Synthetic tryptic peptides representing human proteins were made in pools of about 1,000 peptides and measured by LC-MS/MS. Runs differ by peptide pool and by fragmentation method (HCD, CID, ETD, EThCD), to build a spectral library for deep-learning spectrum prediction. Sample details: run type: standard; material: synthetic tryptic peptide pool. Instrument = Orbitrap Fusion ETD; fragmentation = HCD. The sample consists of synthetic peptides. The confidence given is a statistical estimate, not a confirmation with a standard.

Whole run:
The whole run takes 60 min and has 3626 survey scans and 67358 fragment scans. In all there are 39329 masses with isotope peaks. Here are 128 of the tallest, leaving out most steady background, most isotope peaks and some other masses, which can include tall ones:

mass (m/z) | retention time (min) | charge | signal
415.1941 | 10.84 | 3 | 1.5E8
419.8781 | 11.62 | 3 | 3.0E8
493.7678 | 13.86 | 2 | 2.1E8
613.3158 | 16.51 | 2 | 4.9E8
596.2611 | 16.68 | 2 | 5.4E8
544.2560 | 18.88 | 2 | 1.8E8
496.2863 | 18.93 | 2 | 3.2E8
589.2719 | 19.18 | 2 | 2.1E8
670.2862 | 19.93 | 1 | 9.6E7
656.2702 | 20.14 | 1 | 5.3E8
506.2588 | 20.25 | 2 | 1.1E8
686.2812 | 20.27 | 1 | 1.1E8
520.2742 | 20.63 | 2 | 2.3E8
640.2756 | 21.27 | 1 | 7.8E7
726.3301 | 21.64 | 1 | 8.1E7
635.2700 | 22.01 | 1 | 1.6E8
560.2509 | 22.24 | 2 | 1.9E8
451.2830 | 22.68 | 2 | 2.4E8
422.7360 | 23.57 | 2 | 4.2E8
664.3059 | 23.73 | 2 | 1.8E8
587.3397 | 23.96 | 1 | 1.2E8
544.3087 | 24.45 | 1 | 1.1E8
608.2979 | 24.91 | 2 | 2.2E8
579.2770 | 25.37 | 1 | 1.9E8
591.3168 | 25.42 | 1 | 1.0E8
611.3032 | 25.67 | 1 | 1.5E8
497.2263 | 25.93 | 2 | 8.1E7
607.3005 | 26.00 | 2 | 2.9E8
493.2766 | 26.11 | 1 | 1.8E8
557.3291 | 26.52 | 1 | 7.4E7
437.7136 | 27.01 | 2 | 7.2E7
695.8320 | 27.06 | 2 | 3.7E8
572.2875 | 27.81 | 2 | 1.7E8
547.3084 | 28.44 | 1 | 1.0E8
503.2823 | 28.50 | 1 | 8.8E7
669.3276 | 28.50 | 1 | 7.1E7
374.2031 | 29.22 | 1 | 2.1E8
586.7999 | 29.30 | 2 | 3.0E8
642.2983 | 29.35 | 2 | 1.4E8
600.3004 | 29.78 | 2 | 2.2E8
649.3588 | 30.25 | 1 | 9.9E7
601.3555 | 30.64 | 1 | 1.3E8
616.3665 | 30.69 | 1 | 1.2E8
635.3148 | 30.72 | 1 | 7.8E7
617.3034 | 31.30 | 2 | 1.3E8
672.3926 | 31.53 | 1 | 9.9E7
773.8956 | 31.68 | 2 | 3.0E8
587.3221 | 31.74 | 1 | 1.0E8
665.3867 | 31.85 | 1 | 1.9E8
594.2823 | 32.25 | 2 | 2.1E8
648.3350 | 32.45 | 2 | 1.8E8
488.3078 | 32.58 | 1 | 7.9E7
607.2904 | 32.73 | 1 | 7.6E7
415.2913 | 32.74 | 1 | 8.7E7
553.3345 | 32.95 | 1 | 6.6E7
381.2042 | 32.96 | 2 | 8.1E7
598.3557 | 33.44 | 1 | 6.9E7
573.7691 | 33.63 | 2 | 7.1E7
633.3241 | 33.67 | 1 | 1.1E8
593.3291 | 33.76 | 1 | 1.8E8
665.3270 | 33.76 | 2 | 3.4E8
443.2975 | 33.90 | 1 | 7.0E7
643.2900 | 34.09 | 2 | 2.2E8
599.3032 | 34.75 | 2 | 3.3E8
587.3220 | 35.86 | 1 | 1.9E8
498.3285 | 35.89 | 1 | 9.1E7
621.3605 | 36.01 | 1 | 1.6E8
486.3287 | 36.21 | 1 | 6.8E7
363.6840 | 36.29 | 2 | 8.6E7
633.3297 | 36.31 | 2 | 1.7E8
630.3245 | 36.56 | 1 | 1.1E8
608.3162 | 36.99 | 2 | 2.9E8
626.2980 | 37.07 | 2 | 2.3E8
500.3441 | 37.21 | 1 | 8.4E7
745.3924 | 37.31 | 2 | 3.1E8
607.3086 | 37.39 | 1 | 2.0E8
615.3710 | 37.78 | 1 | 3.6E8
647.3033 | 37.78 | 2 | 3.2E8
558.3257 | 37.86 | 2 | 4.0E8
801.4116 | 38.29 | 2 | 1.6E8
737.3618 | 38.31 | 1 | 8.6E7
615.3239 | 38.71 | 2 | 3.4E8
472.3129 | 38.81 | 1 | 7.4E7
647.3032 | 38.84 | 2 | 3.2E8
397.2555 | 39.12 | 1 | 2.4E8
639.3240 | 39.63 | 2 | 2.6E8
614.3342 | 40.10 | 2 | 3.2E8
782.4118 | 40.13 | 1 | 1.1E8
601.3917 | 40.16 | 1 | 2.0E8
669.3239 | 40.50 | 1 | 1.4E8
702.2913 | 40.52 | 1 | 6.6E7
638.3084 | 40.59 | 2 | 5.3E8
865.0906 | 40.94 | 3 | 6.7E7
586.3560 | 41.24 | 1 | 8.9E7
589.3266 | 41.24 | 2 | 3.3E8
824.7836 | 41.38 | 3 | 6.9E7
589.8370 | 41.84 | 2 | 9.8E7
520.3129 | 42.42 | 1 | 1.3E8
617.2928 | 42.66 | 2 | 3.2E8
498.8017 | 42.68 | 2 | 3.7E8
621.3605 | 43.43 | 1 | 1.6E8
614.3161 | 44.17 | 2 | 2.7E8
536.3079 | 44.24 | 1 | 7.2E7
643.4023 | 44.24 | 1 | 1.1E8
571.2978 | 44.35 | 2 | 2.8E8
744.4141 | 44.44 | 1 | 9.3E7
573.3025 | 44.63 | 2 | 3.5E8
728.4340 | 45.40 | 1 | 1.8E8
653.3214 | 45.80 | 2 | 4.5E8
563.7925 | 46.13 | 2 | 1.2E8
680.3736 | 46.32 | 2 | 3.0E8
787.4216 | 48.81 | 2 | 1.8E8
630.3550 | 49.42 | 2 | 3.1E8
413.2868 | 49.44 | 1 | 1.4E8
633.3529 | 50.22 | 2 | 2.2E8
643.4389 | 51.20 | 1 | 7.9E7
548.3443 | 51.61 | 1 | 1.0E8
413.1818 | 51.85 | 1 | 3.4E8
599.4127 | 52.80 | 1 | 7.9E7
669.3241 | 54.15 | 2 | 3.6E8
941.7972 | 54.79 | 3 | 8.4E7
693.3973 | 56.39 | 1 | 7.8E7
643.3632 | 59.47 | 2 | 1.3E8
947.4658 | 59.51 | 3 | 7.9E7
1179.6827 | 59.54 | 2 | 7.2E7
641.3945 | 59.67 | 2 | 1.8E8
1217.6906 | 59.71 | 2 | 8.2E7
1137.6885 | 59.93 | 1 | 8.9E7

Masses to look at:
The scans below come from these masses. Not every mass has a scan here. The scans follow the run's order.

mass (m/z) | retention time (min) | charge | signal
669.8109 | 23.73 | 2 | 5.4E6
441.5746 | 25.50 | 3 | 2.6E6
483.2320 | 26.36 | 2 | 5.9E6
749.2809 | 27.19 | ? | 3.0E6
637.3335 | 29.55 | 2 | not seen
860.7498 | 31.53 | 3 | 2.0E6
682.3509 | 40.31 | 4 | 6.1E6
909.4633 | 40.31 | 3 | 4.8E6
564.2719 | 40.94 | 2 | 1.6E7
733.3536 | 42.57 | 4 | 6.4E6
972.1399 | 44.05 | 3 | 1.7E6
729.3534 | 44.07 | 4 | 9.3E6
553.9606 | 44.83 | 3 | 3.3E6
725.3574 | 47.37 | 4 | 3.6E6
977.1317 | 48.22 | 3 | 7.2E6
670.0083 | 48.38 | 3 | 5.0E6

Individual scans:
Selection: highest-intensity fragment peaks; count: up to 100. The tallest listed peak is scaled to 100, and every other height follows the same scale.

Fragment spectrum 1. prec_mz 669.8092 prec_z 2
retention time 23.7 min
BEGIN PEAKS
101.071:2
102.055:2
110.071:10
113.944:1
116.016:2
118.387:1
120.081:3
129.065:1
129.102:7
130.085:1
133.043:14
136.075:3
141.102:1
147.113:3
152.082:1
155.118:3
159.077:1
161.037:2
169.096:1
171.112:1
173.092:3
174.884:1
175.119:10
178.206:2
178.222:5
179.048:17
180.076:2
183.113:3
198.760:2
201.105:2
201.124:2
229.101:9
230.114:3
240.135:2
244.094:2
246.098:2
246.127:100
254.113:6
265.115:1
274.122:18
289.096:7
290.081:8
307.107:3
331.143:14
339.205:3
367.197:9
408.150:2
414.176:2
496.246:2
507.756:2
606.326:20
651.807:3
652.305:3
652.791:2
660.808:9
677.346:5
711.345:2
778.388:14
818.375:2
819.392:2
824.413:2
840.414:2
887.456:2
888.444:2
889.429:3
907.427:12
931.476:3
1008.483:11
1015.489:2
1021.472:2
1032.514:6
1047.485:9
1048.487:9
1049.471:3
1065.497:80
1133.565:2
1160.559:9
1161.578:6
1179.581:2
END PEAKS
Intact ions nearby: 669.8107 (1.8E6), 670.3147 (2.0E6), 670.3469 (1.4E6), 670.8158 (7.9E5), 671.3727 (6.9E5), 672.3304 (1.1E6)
Assignment: C(+57.02)LGTETRLTQC(+57.02) (0.99)
Annotated peaks: y1 179.048 | y2 307.107 | y3 408.150 | y5 677.346 | y6 778.388 | y7 907.427 | y8 1008.483 | y9 1065.497 | b2 274.122 | b3 331.143 | b7 818.375 | b8 931.476 | b9 1032.514 | b10 1160.559 | y1-H2O 161.037 | y2-H2O 289.096 | y2-NH3 290.081 | y7-H2O 889.429 | y9-H2O 1047.485 | b4-H2O 414.176 | b9-NH3 1015.489 | b9-H2O++ 507.756 | a1 133.043 | a2 246.127 | precursor-H2O++ 660.808 | internal GT 159.077 | internal LG 171.112 | internal TQ 230.114 | Q immonium 101.071 | E immonium 102.055 | y9-H2O 13C 1048.487 | b10 13C 1161.578

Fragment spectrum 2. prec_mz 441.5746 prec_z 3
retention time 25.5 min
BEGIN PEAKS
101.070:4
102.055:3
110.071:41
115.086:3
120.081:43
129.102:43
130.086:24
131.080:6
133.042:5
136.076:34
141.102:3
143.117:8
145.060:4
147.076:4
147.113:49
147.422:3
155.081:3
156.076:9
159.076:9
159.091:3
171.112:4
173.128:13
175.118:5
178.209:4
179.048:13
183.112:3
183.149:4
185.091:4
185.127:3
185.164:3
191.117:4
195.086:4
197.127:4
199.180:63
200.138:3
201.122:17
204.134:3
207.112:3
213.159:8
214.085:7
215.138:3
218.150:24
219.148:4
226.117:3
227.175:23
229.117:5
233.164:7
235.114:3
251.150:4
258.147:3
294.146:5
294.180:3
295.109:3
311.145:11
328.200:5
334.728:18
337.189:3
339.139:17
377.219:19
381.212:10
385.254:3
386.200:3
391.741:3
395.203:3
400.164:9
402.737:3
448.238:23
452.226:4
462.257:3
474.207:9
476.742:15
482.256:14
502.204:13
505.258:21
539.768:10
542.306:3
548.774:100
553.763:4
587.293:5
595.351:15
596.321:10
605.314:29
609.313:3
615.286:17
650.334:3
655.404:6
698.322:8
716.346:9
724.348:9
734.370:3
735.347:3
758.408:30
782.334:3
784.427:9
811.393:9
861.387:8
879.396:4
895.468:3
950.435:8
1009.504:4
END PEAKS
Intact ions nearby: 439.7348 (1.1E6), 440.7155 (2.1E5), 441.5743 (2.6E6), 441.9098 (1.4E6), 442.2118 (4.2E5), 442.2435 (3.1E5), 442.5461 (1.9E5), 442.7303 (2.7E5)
Assignment: ILSGGHYITYAK (0.99)
Annotated peaks: y1 147.113 | y2 218.150 | y3 381.212 | y4 482.256 | y5 595.351 | y6 758.408 | y7 895.468 | y7++ 448.238 | y8++ 476.742 | y9 1009.504 | y9++ 505.258 | y10++ 548.774 | y11++ 605.314 | b2 227.175 | y1-H2O 129.102 | y1-NH3 130.086 | y2-H2O 200.138 | y2-NH3 201.122 | y10-H2O++ 539.768 | a2 199.180 | internal SG 145.060 | internal GH 195.086 | internal IT-H2O 197.127 | internal IT 215.138 | internal LSG 258.147 | internal SGGH 339.139 | H immonium 110.071 | Y immonium 136.076 | y2 13C 219.148

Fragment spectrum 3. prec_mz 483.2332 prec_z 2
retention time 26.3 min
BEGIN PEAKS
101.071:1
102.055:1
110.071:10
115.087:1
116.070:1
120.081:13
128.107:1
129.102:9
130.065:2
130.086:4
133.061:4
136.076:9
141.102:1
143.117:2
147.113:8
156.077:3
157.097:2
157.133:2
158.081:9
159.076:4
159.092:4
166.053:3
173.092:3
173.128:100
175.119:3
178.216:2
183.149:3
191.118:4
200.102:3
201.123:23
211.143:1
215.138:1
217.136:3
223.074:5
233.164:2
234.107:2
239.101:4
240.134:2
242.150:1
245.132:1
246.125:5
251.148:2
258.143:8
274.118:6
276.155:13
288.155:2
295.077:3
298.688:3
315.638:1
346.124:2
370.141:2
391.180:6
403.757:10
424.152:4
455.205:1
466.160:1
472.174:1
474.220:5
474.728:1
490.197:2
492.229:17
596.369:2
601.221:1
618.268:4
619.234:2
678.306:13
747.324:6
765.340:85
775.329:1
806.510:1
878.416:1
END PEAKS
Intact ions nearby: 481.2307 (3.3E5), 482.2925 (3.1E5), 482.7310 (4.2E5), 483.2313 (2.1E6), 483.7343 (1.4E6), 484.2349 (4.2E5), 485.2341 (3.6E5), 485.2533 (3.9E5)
Assignment: SLSWTDEK (0.99)
Annotated peaks: y1 147.113 | y2 276.155 | y3 391.180 | y4 492.229 | y5 678.306 | y6 765.340 | y7 878.416 | b2 201.123 | b3 288.155 | y1-H2O 129.102 | y1-NH3 130.086 | y2-H2O 258.143 | y4-H2O 474.220 | y6-H2O 747.324 | a2 173.128 | internal SW-CO 246.125 | internal SW 274.118 | internal TDE 346.124 | internal SWTD 490.197 | E immonium 102.055 | W immonium 159.092

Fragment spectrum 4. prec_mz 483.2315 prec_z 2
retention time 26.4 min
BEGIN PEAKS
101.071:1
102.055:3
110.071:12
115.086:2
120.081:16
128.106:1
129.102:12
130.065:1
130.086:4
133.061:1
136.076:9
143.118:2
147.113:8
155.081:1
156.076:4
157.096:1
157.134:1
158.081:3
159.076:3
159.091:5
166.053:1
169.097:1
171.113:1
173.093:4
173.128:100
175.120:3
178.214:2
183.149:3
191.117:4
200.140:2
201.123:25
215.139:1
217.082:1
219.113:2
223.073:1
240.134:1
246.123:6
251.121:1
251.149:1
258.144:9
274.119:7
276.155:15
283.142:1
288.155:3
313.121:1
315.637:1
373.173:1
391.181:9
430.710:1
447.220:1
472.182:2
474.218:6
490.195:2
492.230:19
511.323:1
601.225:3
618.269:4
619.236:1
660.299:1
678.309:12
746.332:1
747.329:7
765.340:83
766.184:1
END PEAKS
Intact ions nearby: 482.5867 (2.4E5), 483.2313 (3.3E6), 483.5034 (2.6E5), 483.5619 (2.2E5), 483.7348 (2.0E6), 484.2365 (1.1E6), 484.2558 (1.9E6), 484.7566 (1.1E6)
The same precursor as scan 3 and at about the same time. Shared peaks include scan 3's b2, b3, y1, y2, y3, y4, y5 and y6.
Assignment: SLSWTDEK (0.99)
Annotated peaks: y1 147.113 | y2 276.155 | y3 391.181 | y4 492.230 | y5 678.309 | y6 765.340 | b2 201.123 | b3 288.155 | y1-H2O 129.102 | y1-NH3 130.086 | y2-H2O 258.144 | y3-H2O 373.173 | y4-H2O 474.218 | y5-H2O 660.299 | y6-H2O 747.329 | y7-H2O++ 430.710 | a2 173.128 | internal TD 217.082 | internal SW-CO 246.123 | internal SW 274.119 | internal SWTD 490.195 | E immonium 102.055 | W immonium 159.091

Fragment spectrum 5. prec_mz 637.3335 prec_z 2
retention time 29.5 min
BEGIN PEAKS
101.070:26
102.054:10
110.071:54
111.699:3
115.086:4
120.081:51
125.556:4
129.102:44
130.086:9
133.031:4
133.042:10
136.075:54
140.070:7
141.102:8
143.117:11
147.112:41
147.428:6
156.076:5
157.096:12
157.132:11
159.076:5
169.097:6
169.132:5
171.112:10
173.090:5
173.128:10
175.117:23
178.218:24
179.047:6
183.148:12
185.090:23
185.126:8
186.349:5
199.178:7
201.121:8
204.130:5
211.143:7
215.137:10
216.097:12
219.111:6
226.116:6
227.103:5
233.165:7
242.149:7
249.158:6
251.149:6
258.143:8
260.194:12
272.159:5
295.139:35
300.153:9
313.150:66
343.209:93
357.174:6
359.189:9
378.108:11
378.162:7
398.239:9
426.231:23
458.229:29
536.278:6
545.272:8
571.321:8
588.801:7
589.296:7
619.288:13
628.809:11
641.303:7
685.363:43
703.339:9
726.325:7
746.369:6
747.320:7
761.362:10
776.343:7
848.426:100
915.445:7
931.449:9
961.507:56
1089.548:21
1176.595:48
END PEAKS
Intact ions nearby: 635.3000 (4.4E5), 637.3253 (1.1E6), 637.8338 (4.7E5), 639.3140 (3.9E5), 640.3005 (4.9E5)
Assignment: PSQIYNIDPAR (0.99)
Annotated peaks: y1 175.117 | y3 343.209 | y4 458.229 | y5 571.321 | y6 685.363 | y7 848.426 | y8 961.507 | y9 1089.548 | y9++ 545.272 | y10 1176.595 | y10++ 588.801 | b2 185.090 | b3 313.150 | b4 426.231 | b5 589.296 | b6 703.339 | b8 931.449 | y9-H2O++ 536.278 | b3-H2O 295.139 | a2 157.096 | a4 398.239 | precursor-NH3++ 628.809 | internal PA-CO 141.102 | internal PA 169.097 | internal SQ 216.097 | internal QI 242.149 | Q immonium 101.070 | Y immonium 136.075

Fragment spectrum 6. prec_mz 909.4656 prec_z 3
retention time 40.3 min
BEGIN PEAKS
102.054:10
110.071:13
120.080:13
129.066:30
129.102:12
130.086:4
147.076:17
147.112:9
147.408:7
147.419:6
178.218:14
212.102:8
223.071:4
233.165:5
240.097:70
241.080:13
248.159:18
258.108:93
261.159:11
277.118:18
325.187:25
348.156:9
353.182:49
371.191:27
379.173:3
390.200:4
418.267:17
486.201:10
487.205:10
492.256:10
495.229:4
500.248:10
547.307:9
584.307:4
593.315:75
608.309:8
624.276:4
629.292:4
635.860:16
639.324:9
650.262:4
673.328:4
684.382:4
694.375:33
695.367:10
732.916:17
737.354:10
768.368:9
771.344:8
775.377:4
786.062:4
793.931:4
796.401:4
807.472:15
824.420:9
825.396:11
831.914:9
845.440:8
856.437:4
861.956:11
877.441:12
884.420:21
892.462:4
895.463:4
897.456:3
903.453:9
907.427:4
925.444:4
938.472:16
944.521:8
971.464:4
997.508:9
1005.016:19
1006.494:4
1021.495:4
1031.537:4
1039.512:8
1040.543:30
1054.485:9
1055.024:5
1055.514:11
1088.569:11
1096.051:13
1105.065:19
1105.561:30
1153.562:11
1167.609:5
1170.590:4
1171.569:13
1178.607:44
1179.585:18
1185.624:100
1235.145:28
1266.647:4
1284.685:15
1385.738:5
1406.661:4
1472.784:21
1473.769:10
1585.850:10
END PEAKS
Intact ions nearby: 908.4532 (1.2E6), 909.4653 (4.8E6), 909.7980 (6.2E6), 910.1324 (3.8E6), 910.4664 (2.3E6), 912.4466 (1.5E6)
Assignment: EQIFEASQAHLSTVPGSHIFEGITK (0.99)
Annotated peaks: y1 147.112 | y2 248.159 | y4 418.267 | y5 547.307 | y6 694.375 | y7 807.472 | y8 944.521 | y9 1031.537 | y10 1088.569 | y11 1185.624 | y11++ 593.315 | y12 1284.685 | y13 1385.738 | y14 1472.784 | y15 1585.850 | y16++ 861.956 | y19++ 1005.016 | y20++ 1040.543 | y21++ 1105.065 | y22++ 1178.607 | y22+++ 786.062 | y23++ 1235.145 | b2 258.108 | b3 371.191 | y1-H2O 129.102 | y1-NH3 130.086 | y11-H2O 1167.609 | y11-H2O++ 584.307 | y21-H2O++ 1096.051 | b2-H2O 240.097 | b2-NH3 241.080 | b3-H2O 353.182 | b4-H2O 500.248 | b5-H2O 629.292 | a1 102.054 | precursor-H2O+++ 903.453 | internal IF-CO 233.165 | internal IF 261.159 | internal FE 277.118 | internal FEA 348.156 | internal PGSH 379.173 | internal IFE 390.200 | internal PGSHI 492.256 | internal PGSHIF 639.324 | H immonium 110.071 | F immonium 120.080 | y6 13C 695.367 | y21++ 13C 1105.561 | y14 13C 1473.769

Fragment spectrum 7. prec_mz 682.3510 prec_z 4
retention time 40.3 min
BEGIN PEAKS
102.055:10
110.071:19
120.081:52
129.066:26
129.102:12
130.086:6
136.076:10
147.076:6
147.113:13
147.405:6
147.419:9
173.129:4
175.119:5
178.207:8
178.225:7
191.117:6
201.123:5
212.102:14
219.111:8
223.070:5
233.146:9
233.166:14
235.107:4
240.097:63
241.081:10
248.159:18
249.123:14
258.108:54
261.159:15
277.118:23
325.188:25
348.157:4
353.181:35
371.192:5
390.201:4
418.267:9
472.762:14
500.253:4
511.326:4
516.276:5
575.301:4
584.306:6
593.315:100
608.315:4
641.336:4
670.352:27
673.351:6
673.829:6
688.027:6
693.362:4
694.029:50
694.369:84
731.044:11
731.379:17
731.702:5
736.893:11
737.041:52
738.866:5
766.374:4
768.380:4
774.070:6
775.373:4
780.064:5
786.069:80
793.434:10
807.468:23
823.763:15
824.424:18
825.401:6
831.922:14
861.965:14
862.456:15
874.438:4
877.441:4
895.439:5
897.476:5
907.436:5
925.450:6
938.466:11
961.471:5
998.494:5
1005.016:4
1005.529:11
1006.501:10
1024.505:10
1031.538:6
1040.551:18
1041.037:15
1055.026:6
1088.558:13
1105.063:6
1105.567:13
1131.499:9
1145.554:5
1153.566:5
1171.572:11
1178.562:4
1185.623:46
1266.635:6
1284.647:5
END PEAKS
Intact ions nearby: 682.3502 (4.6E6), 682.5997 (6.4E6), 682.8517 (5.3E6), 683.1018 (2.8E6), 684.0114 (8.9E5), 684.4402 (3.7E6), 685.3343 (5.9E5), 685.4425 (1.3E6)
The same neutral mass as scan 6, in a different charge state and at about the same time. Recurring here: scan 6's y10, y11, y11++, y16++, y19++, y20++, y21++ and y22+++.
Assignment: EQIFEASQAHLSTVPGSHIFEGITK (0.99)
Annotated peaks: y1 147.113 | y2 248.159 | y4 418.267 | y6 694.369 | y7 807.468 | y8++ 472.762 | y9 1031.538 | y9++ 516.276 | y10 1088.558 | y11 1185.623 | y11++ 593.315 | y13++ 693.362 | y14++ 736.893 | y15++ 793.434 | y16++ 861.965 | y17++ 897.476 | y18+++ 641.336 | y19++ 1005.016 | y19+++ 670.352 | y20++ 1040.551 | y20+++ 694.029 | y21++ 1105.063 | y21+++ 737.041 | y22+++ 786.069 | y23+++ 823.763 | b2 258.108 | b3 371.192 | y1-H2O 129.102 | y1-NH3 130.086 | y4-NH3++ 201.123 | y11-H2O++ 584.306 | b2-H2O 240.097 | b2-NH3 241.081 | b3-H2O 353.181 | b4-H2O 500.253 | a1 102.055 | internal IF-CO 233.166 | internal FE-CO 249.123 | internal IF 261.159 | internal FE 277.118 | internal FEA 348.157 | internal IFE 390.201 | H immonium 110.071 | F immonium 120.081 | y16++ 13C 862.456 | y20++ 13C 1041.037 | y21++ 13C 1105.567

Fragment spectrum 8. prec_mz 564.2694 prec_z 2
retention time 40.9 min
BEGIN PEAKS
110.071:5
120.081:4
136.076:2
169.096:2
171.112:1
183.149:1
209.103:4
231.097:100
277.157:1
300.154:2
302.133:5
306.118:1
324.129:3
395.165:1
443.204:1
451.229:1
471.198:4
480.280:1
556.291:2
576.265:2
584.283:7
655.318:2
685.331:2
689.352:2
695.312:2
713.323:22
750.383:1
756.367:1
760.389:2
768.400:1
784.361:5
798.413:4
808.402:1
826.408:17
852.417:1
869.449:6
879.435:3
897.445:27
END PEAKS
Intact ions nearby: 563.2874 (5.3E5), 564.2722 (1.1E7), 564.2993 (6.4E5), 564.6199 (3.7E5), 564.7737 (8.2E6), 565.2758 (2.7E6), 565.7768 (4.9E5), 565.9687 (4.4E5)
Assignment: HADFLELAPD (0.99)
Annotated peaks: y2 231.097 | y3 302.133 | b2 209.103 | b3 324.129 | b4 471.198 | b5 584.283 | b6 713.323 | b7 826.408 | b8 897.445 | b3-H2O 306.118 | b6-H2O 695.312 | b7-H2O 808.402 | b8-H2O 879.435 | a4 443.204 | a5 556.291 | a6 685.331 | a7 798.413 | a8 869.449 | internal AP 169.096 | H immonium 110.071 | F immonium 120.081

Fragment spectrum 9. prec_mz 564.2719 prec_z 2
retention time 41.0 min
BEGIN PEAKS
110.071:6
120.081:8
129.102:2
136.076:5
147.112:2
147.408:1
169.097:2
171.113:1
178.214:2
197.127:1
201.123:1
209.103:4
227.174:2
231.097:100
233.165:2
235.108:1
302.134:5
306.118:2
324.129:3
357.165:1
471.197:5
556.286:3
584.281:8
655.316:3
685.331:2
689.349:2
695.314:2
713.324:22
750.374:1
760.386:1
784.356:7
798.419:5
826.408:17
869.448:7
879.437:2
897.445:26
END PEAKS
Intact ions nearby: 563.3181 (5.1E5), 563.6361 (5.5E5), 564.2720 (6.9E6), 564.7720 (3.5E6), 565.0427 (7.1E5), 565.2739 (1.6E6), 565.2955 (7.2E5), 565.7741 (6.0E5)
Same precursor as scan 8 and at about the same time. The peaks in common include scan 8's b3, b4, b5, b6, b7, b8, y2 and y3.
Assignment: HADFLELAPD (0.99)
Annotated peaks: y2 231.097 | y3 302.134 | b2 209.103 | b3 324.129 | b4 471.197 | b5 584.281 | b6 713.324 | b6++ 357.165 | b7 826.408 | b8 897.445 | b3-H2O 306.118 | b6-H2O 695.314 | b8-H2O 879.437 | a5 556.286 | a6 685.331 | a7 798.419 | a8 869.448 | internal AP 169.097 | H immonium 110.071 | F immonium 120.081

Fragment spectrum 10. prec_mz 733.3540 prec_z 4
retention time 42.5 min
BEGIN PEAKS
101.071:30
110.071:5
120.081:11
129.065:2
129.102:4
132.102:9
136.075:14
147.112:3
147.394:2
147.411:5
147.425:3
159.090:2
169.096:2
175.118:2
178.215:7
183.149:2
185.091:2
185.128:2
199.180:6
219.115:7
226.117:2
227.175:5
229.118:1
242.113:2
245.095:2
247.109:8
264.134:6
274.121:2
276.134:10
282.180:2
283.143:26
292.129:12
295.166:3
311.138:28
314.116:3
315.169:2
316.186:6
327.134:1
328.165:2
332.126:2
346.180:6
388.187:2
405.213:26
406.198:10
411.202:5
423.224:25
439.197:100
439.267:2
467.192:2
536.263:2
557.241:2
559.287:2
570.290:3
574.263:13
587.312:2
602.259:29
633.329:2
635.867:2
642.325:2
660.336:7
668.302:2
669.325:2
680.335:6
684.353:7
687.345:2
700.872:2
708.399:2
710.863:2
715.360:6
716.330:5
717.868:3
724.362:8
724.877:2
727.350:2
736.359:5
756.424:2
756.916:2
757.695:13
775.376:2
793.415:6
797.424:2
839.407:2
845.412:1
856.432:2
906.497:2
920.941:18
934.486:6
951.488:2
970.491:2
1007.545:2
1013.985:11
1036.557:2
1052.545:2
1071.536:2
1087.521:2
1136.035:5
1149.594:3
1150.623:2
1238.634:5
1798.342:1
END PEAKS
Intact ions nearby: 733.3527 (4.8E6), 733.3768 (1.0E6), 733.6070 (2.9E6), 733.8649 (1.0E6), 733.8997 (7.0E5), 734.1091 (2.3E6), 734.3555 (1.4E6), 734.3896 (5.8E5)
Assignment: M(+15.99)VVVSGAPM(+15.99)SVYQDYSLHHISQFFR (0.99)
Annotated peaks: y1 175.118 | y5 684.353 | y6 797.424 | y7 934.486 | y8 1071.536 | y8++ 536.263 | y11++ 717.868 | y12++ 775.376 | y13++ 839.407 | y14++ 920.941 | y15++ 970.491 | y16++ 1013.985 | y17++ 1087.521 | y18++ 1136.035 | y18+++ 757.695 | b2 247.109 | b3 346.180 | b7 660.336 | b3-CH4SO 282.180 | b3-H2O 328.165 | b7-H2O 642.325 | a2 219.115 | internal GAP 226.117 | internal PM(+15.99)S-H2O 314.116 | internal VSGA 315.169 | internal PM(+15.99)S 332.126 | Q immonium 101.071 | H immonium 110.071 | F immonium 120.081 | Y immonium 136.075

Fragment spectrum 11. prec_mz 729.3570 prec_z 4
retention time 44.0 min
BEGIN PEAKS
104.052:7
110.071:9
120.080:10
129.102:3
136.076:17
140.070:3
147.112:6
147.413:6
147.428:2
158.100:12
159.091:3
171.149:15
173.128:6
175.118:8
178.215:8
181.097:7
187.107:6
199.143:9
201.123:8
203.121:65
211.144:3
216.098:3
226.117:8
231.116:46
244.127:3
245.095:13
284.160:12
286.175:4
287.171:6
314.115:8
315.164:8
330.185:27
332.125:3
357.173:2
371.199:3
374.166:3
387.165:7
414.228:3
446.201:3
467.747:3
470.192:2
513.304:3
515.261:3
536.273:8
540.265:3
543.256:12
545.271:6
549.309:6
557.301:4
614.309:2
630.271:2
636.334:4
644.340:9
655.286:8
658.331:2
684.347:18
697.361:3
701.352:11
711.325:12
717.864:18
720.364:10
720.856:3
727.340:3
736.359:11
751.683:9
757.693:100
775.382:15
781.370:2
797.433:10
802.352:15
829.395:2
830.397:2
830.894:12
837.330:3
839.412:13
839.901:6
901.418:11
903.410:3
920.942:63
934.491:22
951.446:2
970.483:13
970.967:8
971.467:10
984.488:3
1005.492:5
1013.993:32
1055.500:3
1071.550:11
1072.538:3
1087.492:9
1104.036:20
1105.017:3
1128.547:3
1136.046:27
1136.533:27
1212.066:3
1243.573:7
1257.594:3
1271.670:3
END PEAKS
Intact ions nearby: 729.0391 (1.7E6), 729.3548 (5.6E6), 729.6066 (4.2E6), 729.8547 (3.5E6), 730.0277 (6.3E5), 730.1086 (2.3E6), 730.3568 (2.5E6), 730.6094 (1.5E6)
Relative to scan 10, this peptide measures about 15.99 Da lighter. Shared peaks include scan 10's y11++, y12++, y13++, y14++, y15++, y16++, y18++ and y18+++. Shifted by that mass: scan 10's b2 to 231.116, b3 to 330.185, b7 to 644.340.
Assignment: MVVVSGAPM(+15.99)SVYQDYSLHHISQFFR (0.99)
Annotated peaks: y1 175.118 | y5 684.347 | y6 797.433 | y7 934.491 | y7++ 467.747 | y8 1071.550 | y8++ 536.273 | y10 1271.670 | y10++ 636.334 | y11++ 717.864 | y12++ 775.382 | y13++ 839.412 | y14++ 920.942 | y14+++ 614.309 | y15++ 970.483 | y16++ 1013.993 | y17++ 1087.492 | y18++ 1136.046 | y18+++ 757.693 | y19+++ 781.370 | y21++ 1243.573 | y21+++ 829.395 | b2 231.116 | b3 330.185 | b7 644.340 | y13-H2O++ 830.397 | y13-NH3++ 830.894 | y16-NH3++ 1005.492 | y17-CH4SO++ 1055.500 | y18-CH4SO++ 1104.036 | a2 203.121 | internal VV-CO 171.149 | internal SL-CO 173.128 | internal VS 187.107 | internal VV 199.143 | internal SL 201.123 | internal SQ 216.098 | internal GAP 226.117 | internal VSG 244.127 | internal PM(+15.99) 245.095 | internal VVS 286.175 | internal PM(+15.99)S-H2O 314.115 | internal VSGA 315.164 | internal PM(+15.99)S 332.125 | M immonium 104.052 | H immonium 110.071 | F immonium 120.080 | Y immonium 136.076 | y13++ 13C 839.901 | y8 13C 1072.538 | y18++ 13C 1136.533

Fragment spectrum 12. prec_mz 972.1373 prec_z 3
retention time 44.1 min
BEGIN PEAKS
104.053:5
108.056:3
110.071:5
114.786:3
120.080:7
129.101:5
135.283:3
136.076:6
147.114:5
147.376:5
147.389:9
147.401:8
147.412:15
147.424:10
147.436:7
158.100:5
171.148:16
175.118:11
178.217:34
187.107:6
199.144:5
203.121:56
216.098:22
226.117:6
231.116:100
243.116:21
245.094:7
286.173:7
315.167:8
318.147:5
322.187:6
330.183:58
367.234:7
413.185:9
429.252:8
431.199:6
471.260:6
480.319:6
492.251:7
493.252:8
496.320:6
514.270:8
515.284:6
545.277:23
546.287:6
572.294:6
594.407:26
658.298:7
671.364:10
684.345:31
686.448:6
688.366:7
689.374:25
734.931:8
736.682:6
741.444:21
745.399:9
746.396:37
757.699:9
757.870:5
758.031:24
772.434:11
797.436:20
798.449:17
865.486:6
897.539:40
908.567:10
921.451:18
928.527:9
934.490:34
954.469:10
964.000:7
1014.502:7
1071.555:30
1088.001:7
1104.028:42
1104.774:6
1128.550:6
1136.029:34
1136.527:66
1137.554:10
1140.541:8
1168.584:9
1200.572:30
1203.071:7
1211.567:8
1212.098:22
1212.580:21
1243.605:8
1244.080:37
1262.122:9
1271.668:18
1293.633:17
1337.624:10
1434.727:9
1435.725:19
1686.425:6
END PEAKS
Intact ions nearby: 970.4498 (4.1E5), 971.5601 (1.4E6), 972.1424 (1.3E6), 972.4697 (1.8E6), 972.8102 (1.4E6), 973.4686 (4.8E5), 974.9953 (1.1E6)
The same neutral mass as scan 11, at another charge and at about the same time. The peaks in common include that scan's b3, y1, y5, y6, y7, y8, y10 and y18++.
Assignment: MVVVSGAPM(+15.99)SVYQDYSLHHISQFFR (0.99)
Annotated peaks: y1 175.118 | y2 322.187 | y5 684.345 | y6 797.436 | y7 934.490 | y8 1071.555 | y10 1271.668 | y11 1434.727 | y18++ 1136.029 | b2 231.116 | b3 330.183 | b4 429.252 | y18-CH4SO++ 1104.028 | a2 203.121 | internal SGA 216.098 | internal GAP 226.117 | internal VVS 286.173 | internal VSGA 315.167 | internal PM(+15.99)SV 431.199 | M immonium 104.053 | H immonium 110.071 | F immonium 120.080 | Y immonium 136.076 | y6 13C 798.449 | y18++ 13C 1136.527

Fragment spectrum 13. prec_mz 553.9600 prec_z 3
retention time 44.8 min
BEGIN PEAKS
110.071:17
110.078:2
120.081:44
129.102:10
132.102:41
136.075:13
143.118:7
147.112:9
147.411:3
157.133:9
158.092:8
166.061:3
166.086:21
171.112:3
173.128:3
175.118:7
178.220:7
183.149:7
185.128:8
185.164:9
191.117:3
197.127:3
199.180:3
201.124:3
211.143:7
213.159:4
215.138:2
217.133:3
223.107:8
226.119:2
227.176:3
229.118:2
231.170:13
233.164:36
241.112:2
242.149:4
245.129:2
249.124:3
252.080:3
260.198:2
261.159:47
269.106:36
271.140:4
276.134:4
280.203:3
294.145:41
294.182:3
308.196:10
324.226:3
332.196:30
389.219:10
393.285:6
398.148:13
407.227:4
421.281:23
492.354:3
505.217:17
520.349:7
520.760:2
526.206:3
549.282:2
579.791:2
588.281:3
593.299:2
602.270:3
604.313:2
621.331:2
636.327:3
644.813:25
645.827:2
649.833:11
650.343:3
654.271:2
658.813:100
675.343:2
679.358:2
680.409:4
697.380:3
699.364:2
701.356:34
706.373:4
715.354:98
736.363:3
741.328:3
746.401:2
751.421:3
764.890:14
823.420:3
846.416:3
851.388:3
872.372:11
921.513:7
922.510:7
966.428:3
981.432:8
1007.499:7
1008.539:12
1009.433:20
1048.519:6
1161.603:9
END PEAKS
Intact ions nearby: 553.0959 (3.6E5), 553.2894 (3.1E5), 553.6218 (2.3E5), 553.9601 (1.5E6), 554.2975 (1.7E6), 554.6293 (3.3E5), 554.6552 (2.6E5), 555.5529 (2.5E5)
Assignment: MHEQQFAHPPLLVL (0.99)
Annotated peaks: y1 132.102 | y2 231.170 | b2 269.106 | b3 398.148 | b4 526.206 | b5 654.271 | b7 872.372 | b8 1009.433 | b8++ 505.217 | b10++ 602.270 | b11++ 658.813 | b12++ 715.354 | b13++ 764.890 | y2-H2O 213.159 | a2 241.112 | a8 981.432 | internal PL-CO 183.149 | internal LL-CO 199.180 | internal PL 211.143 | internal LL 227.176 | internal QF 276.134 | internal PPL 308.196 | internal PLL 324.226 | internal PPLL 421.281 | internal PPLLV 520.349 | H immonium 110.071 | F immonium 120.081

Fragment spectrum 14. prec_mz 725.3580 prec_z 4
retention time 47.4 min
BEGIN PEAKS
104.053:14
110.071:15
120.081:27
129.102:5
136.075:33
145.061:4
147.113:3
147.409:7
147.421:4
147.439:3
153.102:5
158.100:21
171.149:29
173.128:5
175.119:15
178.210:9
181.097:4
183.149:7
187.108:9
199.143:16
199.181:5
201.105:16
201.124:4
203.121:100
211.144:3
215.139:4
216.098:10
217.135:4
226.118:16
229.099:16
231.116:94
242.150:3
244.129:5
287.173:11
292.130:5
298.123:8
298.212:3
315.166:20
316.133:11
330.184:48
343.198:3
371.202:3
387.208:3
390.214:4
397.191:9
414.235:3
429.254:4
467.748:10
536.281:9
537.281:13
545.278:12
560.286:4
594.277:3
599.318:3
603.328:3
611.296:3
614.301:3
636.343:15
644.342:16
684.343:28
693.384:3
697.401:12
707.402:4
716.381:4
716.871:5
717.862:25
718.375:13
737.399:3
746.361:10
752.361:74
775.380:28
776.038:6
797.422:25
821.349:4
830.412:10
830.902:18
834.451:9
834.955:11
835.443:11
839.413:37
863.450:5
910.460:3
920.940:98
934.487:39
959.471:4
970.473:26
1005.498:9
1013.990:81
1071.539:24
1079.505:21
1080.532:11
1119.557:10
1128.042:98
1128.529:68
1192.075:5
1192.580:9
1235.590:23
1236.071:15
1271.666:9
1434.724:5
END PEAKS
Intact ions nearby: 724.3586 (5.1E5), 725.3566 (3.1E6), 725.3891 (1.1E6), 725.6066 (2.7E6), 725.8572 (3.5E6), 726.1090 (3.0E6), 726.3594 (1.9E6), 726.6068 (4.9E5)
Compared with scan 12, the neutral mass is about 15.99 Da lighter. Shared peaks include scan 12's b4, y1, y5, y6, y7, y8, y10 and y11. Shifted by that mass, divided by the ion's charge: scan 12's y18++ to 1128.042.
Assignment: MVVVSGAPMSVYQDYSLHHISQFFR (0.99)
Annotated peaks: y1 175.119 | y5 684.343 | y6 797.422 | y7 934.487 | y7++ 467.748 | y8 1071.539 | y8++ 536.281 | y10 1271.666 | y10++ 636.343 | y11 1434.724 | y11++ 717.862 | y12++ 775.380 | y13++ 839.413 | y14++ 920.940 | y14+++ 614.301 | y15++ 970.473 | y16++ 1013.990 | y17++ 1079.505 | y18++ 1128.042 | y18+++ 752.361 | y19+++ 776.038 | y20++ 1192.075 | y21++ 1235.590 | b2 231.116 | b3 330.184 | b4 429.254 | b7 644.342 | b10 959.471 | y6-H2O++ 390.214 | y13-H2O++ 830.412 | y13-NH3++ 830.902 | y16-NH3++ 1005.498 | a2 203.121 | internal SG 145.061 | internal VV-CO 171.149 | internal SL-CO 173.128 | internal VS 187.108 | internal VV 199.143 | internal PM-CO 201.105 | internal SL 201.124 | internal SQ 216.098 | internal GAP 226.118 | internal PM 229.099 | internal VSG 244.129 | internal YQ 292.130 | internal PMS-H2O 298.123 | internal VVV 298.212 | internal VSGA 315.166 | internal PMS 316.133 | internal VVSG 343.198 | M immonium 104.053 | H immonium 110.071 | F immonium 120.081 | Y immonium 136.075 | y11++ 13C 718.375 | y18++ 13C 1128.529 | y20++ 13C 1192.580

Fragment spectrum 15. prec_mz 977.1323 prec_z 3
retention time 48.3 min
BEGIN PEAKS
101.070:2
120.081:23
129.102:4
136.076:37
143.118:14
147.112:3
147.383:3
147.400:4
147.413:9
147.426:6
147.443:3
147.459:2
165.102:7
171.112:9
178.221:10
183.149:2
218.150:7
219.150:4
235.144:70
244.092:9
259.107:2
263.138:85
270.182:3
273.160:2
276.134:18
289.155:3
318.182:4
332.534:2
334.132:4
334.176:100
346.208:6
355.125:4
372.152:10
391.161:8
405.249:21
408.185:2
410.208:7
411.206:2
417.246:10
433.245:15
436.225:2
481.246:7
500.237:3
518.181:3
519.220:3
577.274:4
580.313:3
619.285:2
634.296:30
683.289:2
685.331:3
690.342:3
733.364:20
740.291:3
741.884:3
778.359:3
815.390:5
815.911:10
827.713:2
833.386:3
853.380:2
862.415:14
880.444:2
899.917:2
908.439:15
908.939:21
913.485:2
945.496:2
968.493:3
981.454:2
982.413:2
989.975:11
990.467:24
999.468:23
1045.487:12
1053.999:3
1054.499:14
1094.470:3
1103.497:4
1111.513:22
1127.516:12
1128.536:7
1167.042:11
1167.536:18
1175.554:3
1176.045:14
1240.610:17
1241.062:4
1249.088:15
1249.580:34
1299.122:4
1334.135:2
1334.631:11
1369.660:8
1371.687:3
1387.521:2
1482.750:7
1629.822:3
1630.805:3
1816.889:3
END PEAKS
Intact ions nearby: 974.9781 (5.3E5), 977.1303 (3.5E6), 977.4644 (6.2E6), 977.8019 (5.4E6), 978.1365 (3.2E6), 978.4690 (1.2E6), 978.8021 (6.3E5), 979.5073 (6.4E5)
Assignment: YVAVFQDQYGEFLELQHEVGC(+57.02)AQAK (0.99)
Annotated peaks: y1 147.112 | y2 218.150 | y3 346.208 | y4 417.246 | y5 577.274 | y6 634.296 | y7 733.364 | y8 862.415 | y9 999.468 | y9++ 500.237 | y10 1127.516 | y11 1240.610 | y12 1369.660 | y12++ 685.331 | y13 1482.750 | y13++ 741.884 | y14 1629.822 | y16++ 908.439 | y17++ 989.975 | y18++ 1053.999 | y19++ 1111.513 | y20++ 1175.554 | y21++ 1249.088 | y23++ 1334.135 | b2 263.138 | b3 334.176 | b4 433.245 | b5 580.313 | y1-H2O 129.102 | y9-H2O 981.454 | y16-NH3++ 899.917 | y18-NH3++ 1045.487 | y20-NH3++ 1167.042 | a2 235.144 | a4 405.249 | internal VA-CO 143.118 | internal VA 171.112 | internal QD 244.092 | internal VAV 270.182 | internal FQ 276.134 | internal AVF 318.182 | internal QDQ 372.152 | internal FQD 391.161 | internal FQDQ 519.220 | Q immonium 101.070 | F immonium 120.081 | Y immonium 136.076 | y16++ 13C 908.939 | y17++ 13C 990.467 | y10 13C 1128.536 | y20-NH3++ 13C 1167.536 | y21++ 13C 1249.580 | y14 13C 1630.805

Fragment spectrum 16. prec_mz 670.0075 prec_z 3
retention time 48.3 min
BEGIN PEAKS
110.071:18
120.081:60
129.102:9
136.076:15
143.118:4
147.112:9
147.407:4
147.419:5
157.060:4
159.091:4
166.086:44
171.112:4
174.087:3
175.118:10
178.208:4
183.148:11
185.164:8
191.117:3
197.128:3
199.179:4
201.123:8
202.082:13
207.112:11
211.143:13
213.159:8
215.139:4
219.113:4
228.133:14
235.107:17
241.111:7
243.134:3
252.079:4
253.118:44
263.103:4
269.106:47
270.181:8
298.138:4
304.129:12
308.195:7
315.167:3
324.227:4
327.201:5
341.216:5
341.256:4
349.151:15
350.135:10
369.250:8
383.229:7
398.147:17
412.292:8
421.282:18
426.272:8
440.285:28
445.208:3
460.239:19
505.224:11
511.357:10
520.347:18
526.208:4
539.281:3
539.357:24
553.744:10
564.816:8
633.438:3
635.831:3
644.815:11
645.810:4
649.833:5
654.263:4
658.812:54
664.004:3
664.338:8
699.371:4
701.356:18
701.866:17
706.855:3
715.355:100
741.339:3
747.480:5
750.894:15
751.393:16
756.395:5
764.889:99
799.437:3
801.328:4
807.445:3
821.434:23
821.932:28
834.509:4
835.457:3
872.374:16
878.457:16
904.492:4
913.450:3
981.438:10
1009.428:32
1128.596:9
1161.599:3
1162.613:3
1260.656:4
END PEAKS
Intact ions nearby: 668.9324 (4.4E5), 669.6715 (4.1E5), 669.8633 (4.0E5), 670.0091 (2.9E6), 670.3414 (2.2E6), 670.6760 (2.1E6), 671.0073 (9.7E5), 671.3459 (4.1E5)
Relative to scan 13, the neutral mass is about 348.14 Da heavier. Recurring here: that scan's b4, b5, b7, b8, b8++, b11++, b12++ and b13++.
Assignment: MHEQQFAHPPLLVLNSF (0.99)
Annotated peaks: y1 166.086 | y2 253.118 | b2 269.106 | b3 398.147 | b4 526.208 | b5 654.263 | b6 801.328 | b7 872.374 | b8 1009.428 | b8++ 505.224 | b9++ 553.744 | b11++ 658.812 | b12++ 715.355 | b13++ 764.889 | b14++ 821.434 | b15++ 878.457 | y2-H2O 235.107 | y3-H2O 349.151 | y3-NH3 350.135 | b16-NH3++ 913.450 | a2 241.111 | a8 981.438 | precursor-H2O+++ 664.004 | precursor-NH3+++ 664.338 | internal NS-CO 174.087 | internal PL-CO 183.148 | internal LV-CO 185.164 | internal FA-CO 191.117 | internal NS 202.082 | internal PL 211.143 | internal LV 213.159 | internal FA 219.113 | internal LN 228.133 | internal PPL 308.195 | internal LNS 315.167 | internal PLL 324.227 | internal VLN 327.201 | internal PPLL 421.282 | internal LVLN 440.285 | internal PPLLV 520.347 | internal PPLLVL 633.438 | H immonium 110.071 | F immonium 120.081 | b14++ 13C 821.932

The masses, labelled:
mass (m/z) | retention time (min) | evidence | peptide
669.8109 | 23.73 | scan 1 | C(+57.02)LGTETRLTQC(+57.02)
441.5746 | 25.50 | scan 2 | ILSGGHYITYAK
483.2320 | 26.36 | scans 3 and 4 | SLSWTDEK
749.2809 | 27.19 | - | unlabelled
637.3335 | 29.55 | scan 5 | PSQIYNIDPAR
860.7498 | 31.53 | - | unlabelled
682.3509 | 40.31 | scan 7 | EQIFEASQAHLSTVPGSHIFEGITK
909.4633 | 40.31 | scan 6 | EQIFEASQAHLSTVPGSHIFEGITK
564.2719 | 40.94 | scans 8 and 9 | HADFLELAPD
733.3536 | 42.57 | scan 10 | M(+15.99)VVVSGAPM(+15.99)SVYQDYSLHHISQFFR
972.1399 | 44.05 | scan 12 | MVVVSGAPM(+15.99)SVYQDYSLHHISQFFR
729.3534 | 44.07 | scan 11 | MVVVSGAPM(+15.99)SVYQDYSLHHISQFFR
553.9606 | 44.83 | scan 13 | MHEQQFAHPPLLVL
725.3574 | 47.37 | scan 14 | MVVVSGAPMSVYQDYSLHHISQFFR
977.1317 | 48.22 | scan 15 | YVAVFQDQYGEFLELQHEVGC(+57.02)AQAK
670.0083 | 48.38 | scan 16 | MHEQQFAHPPLLVLNSF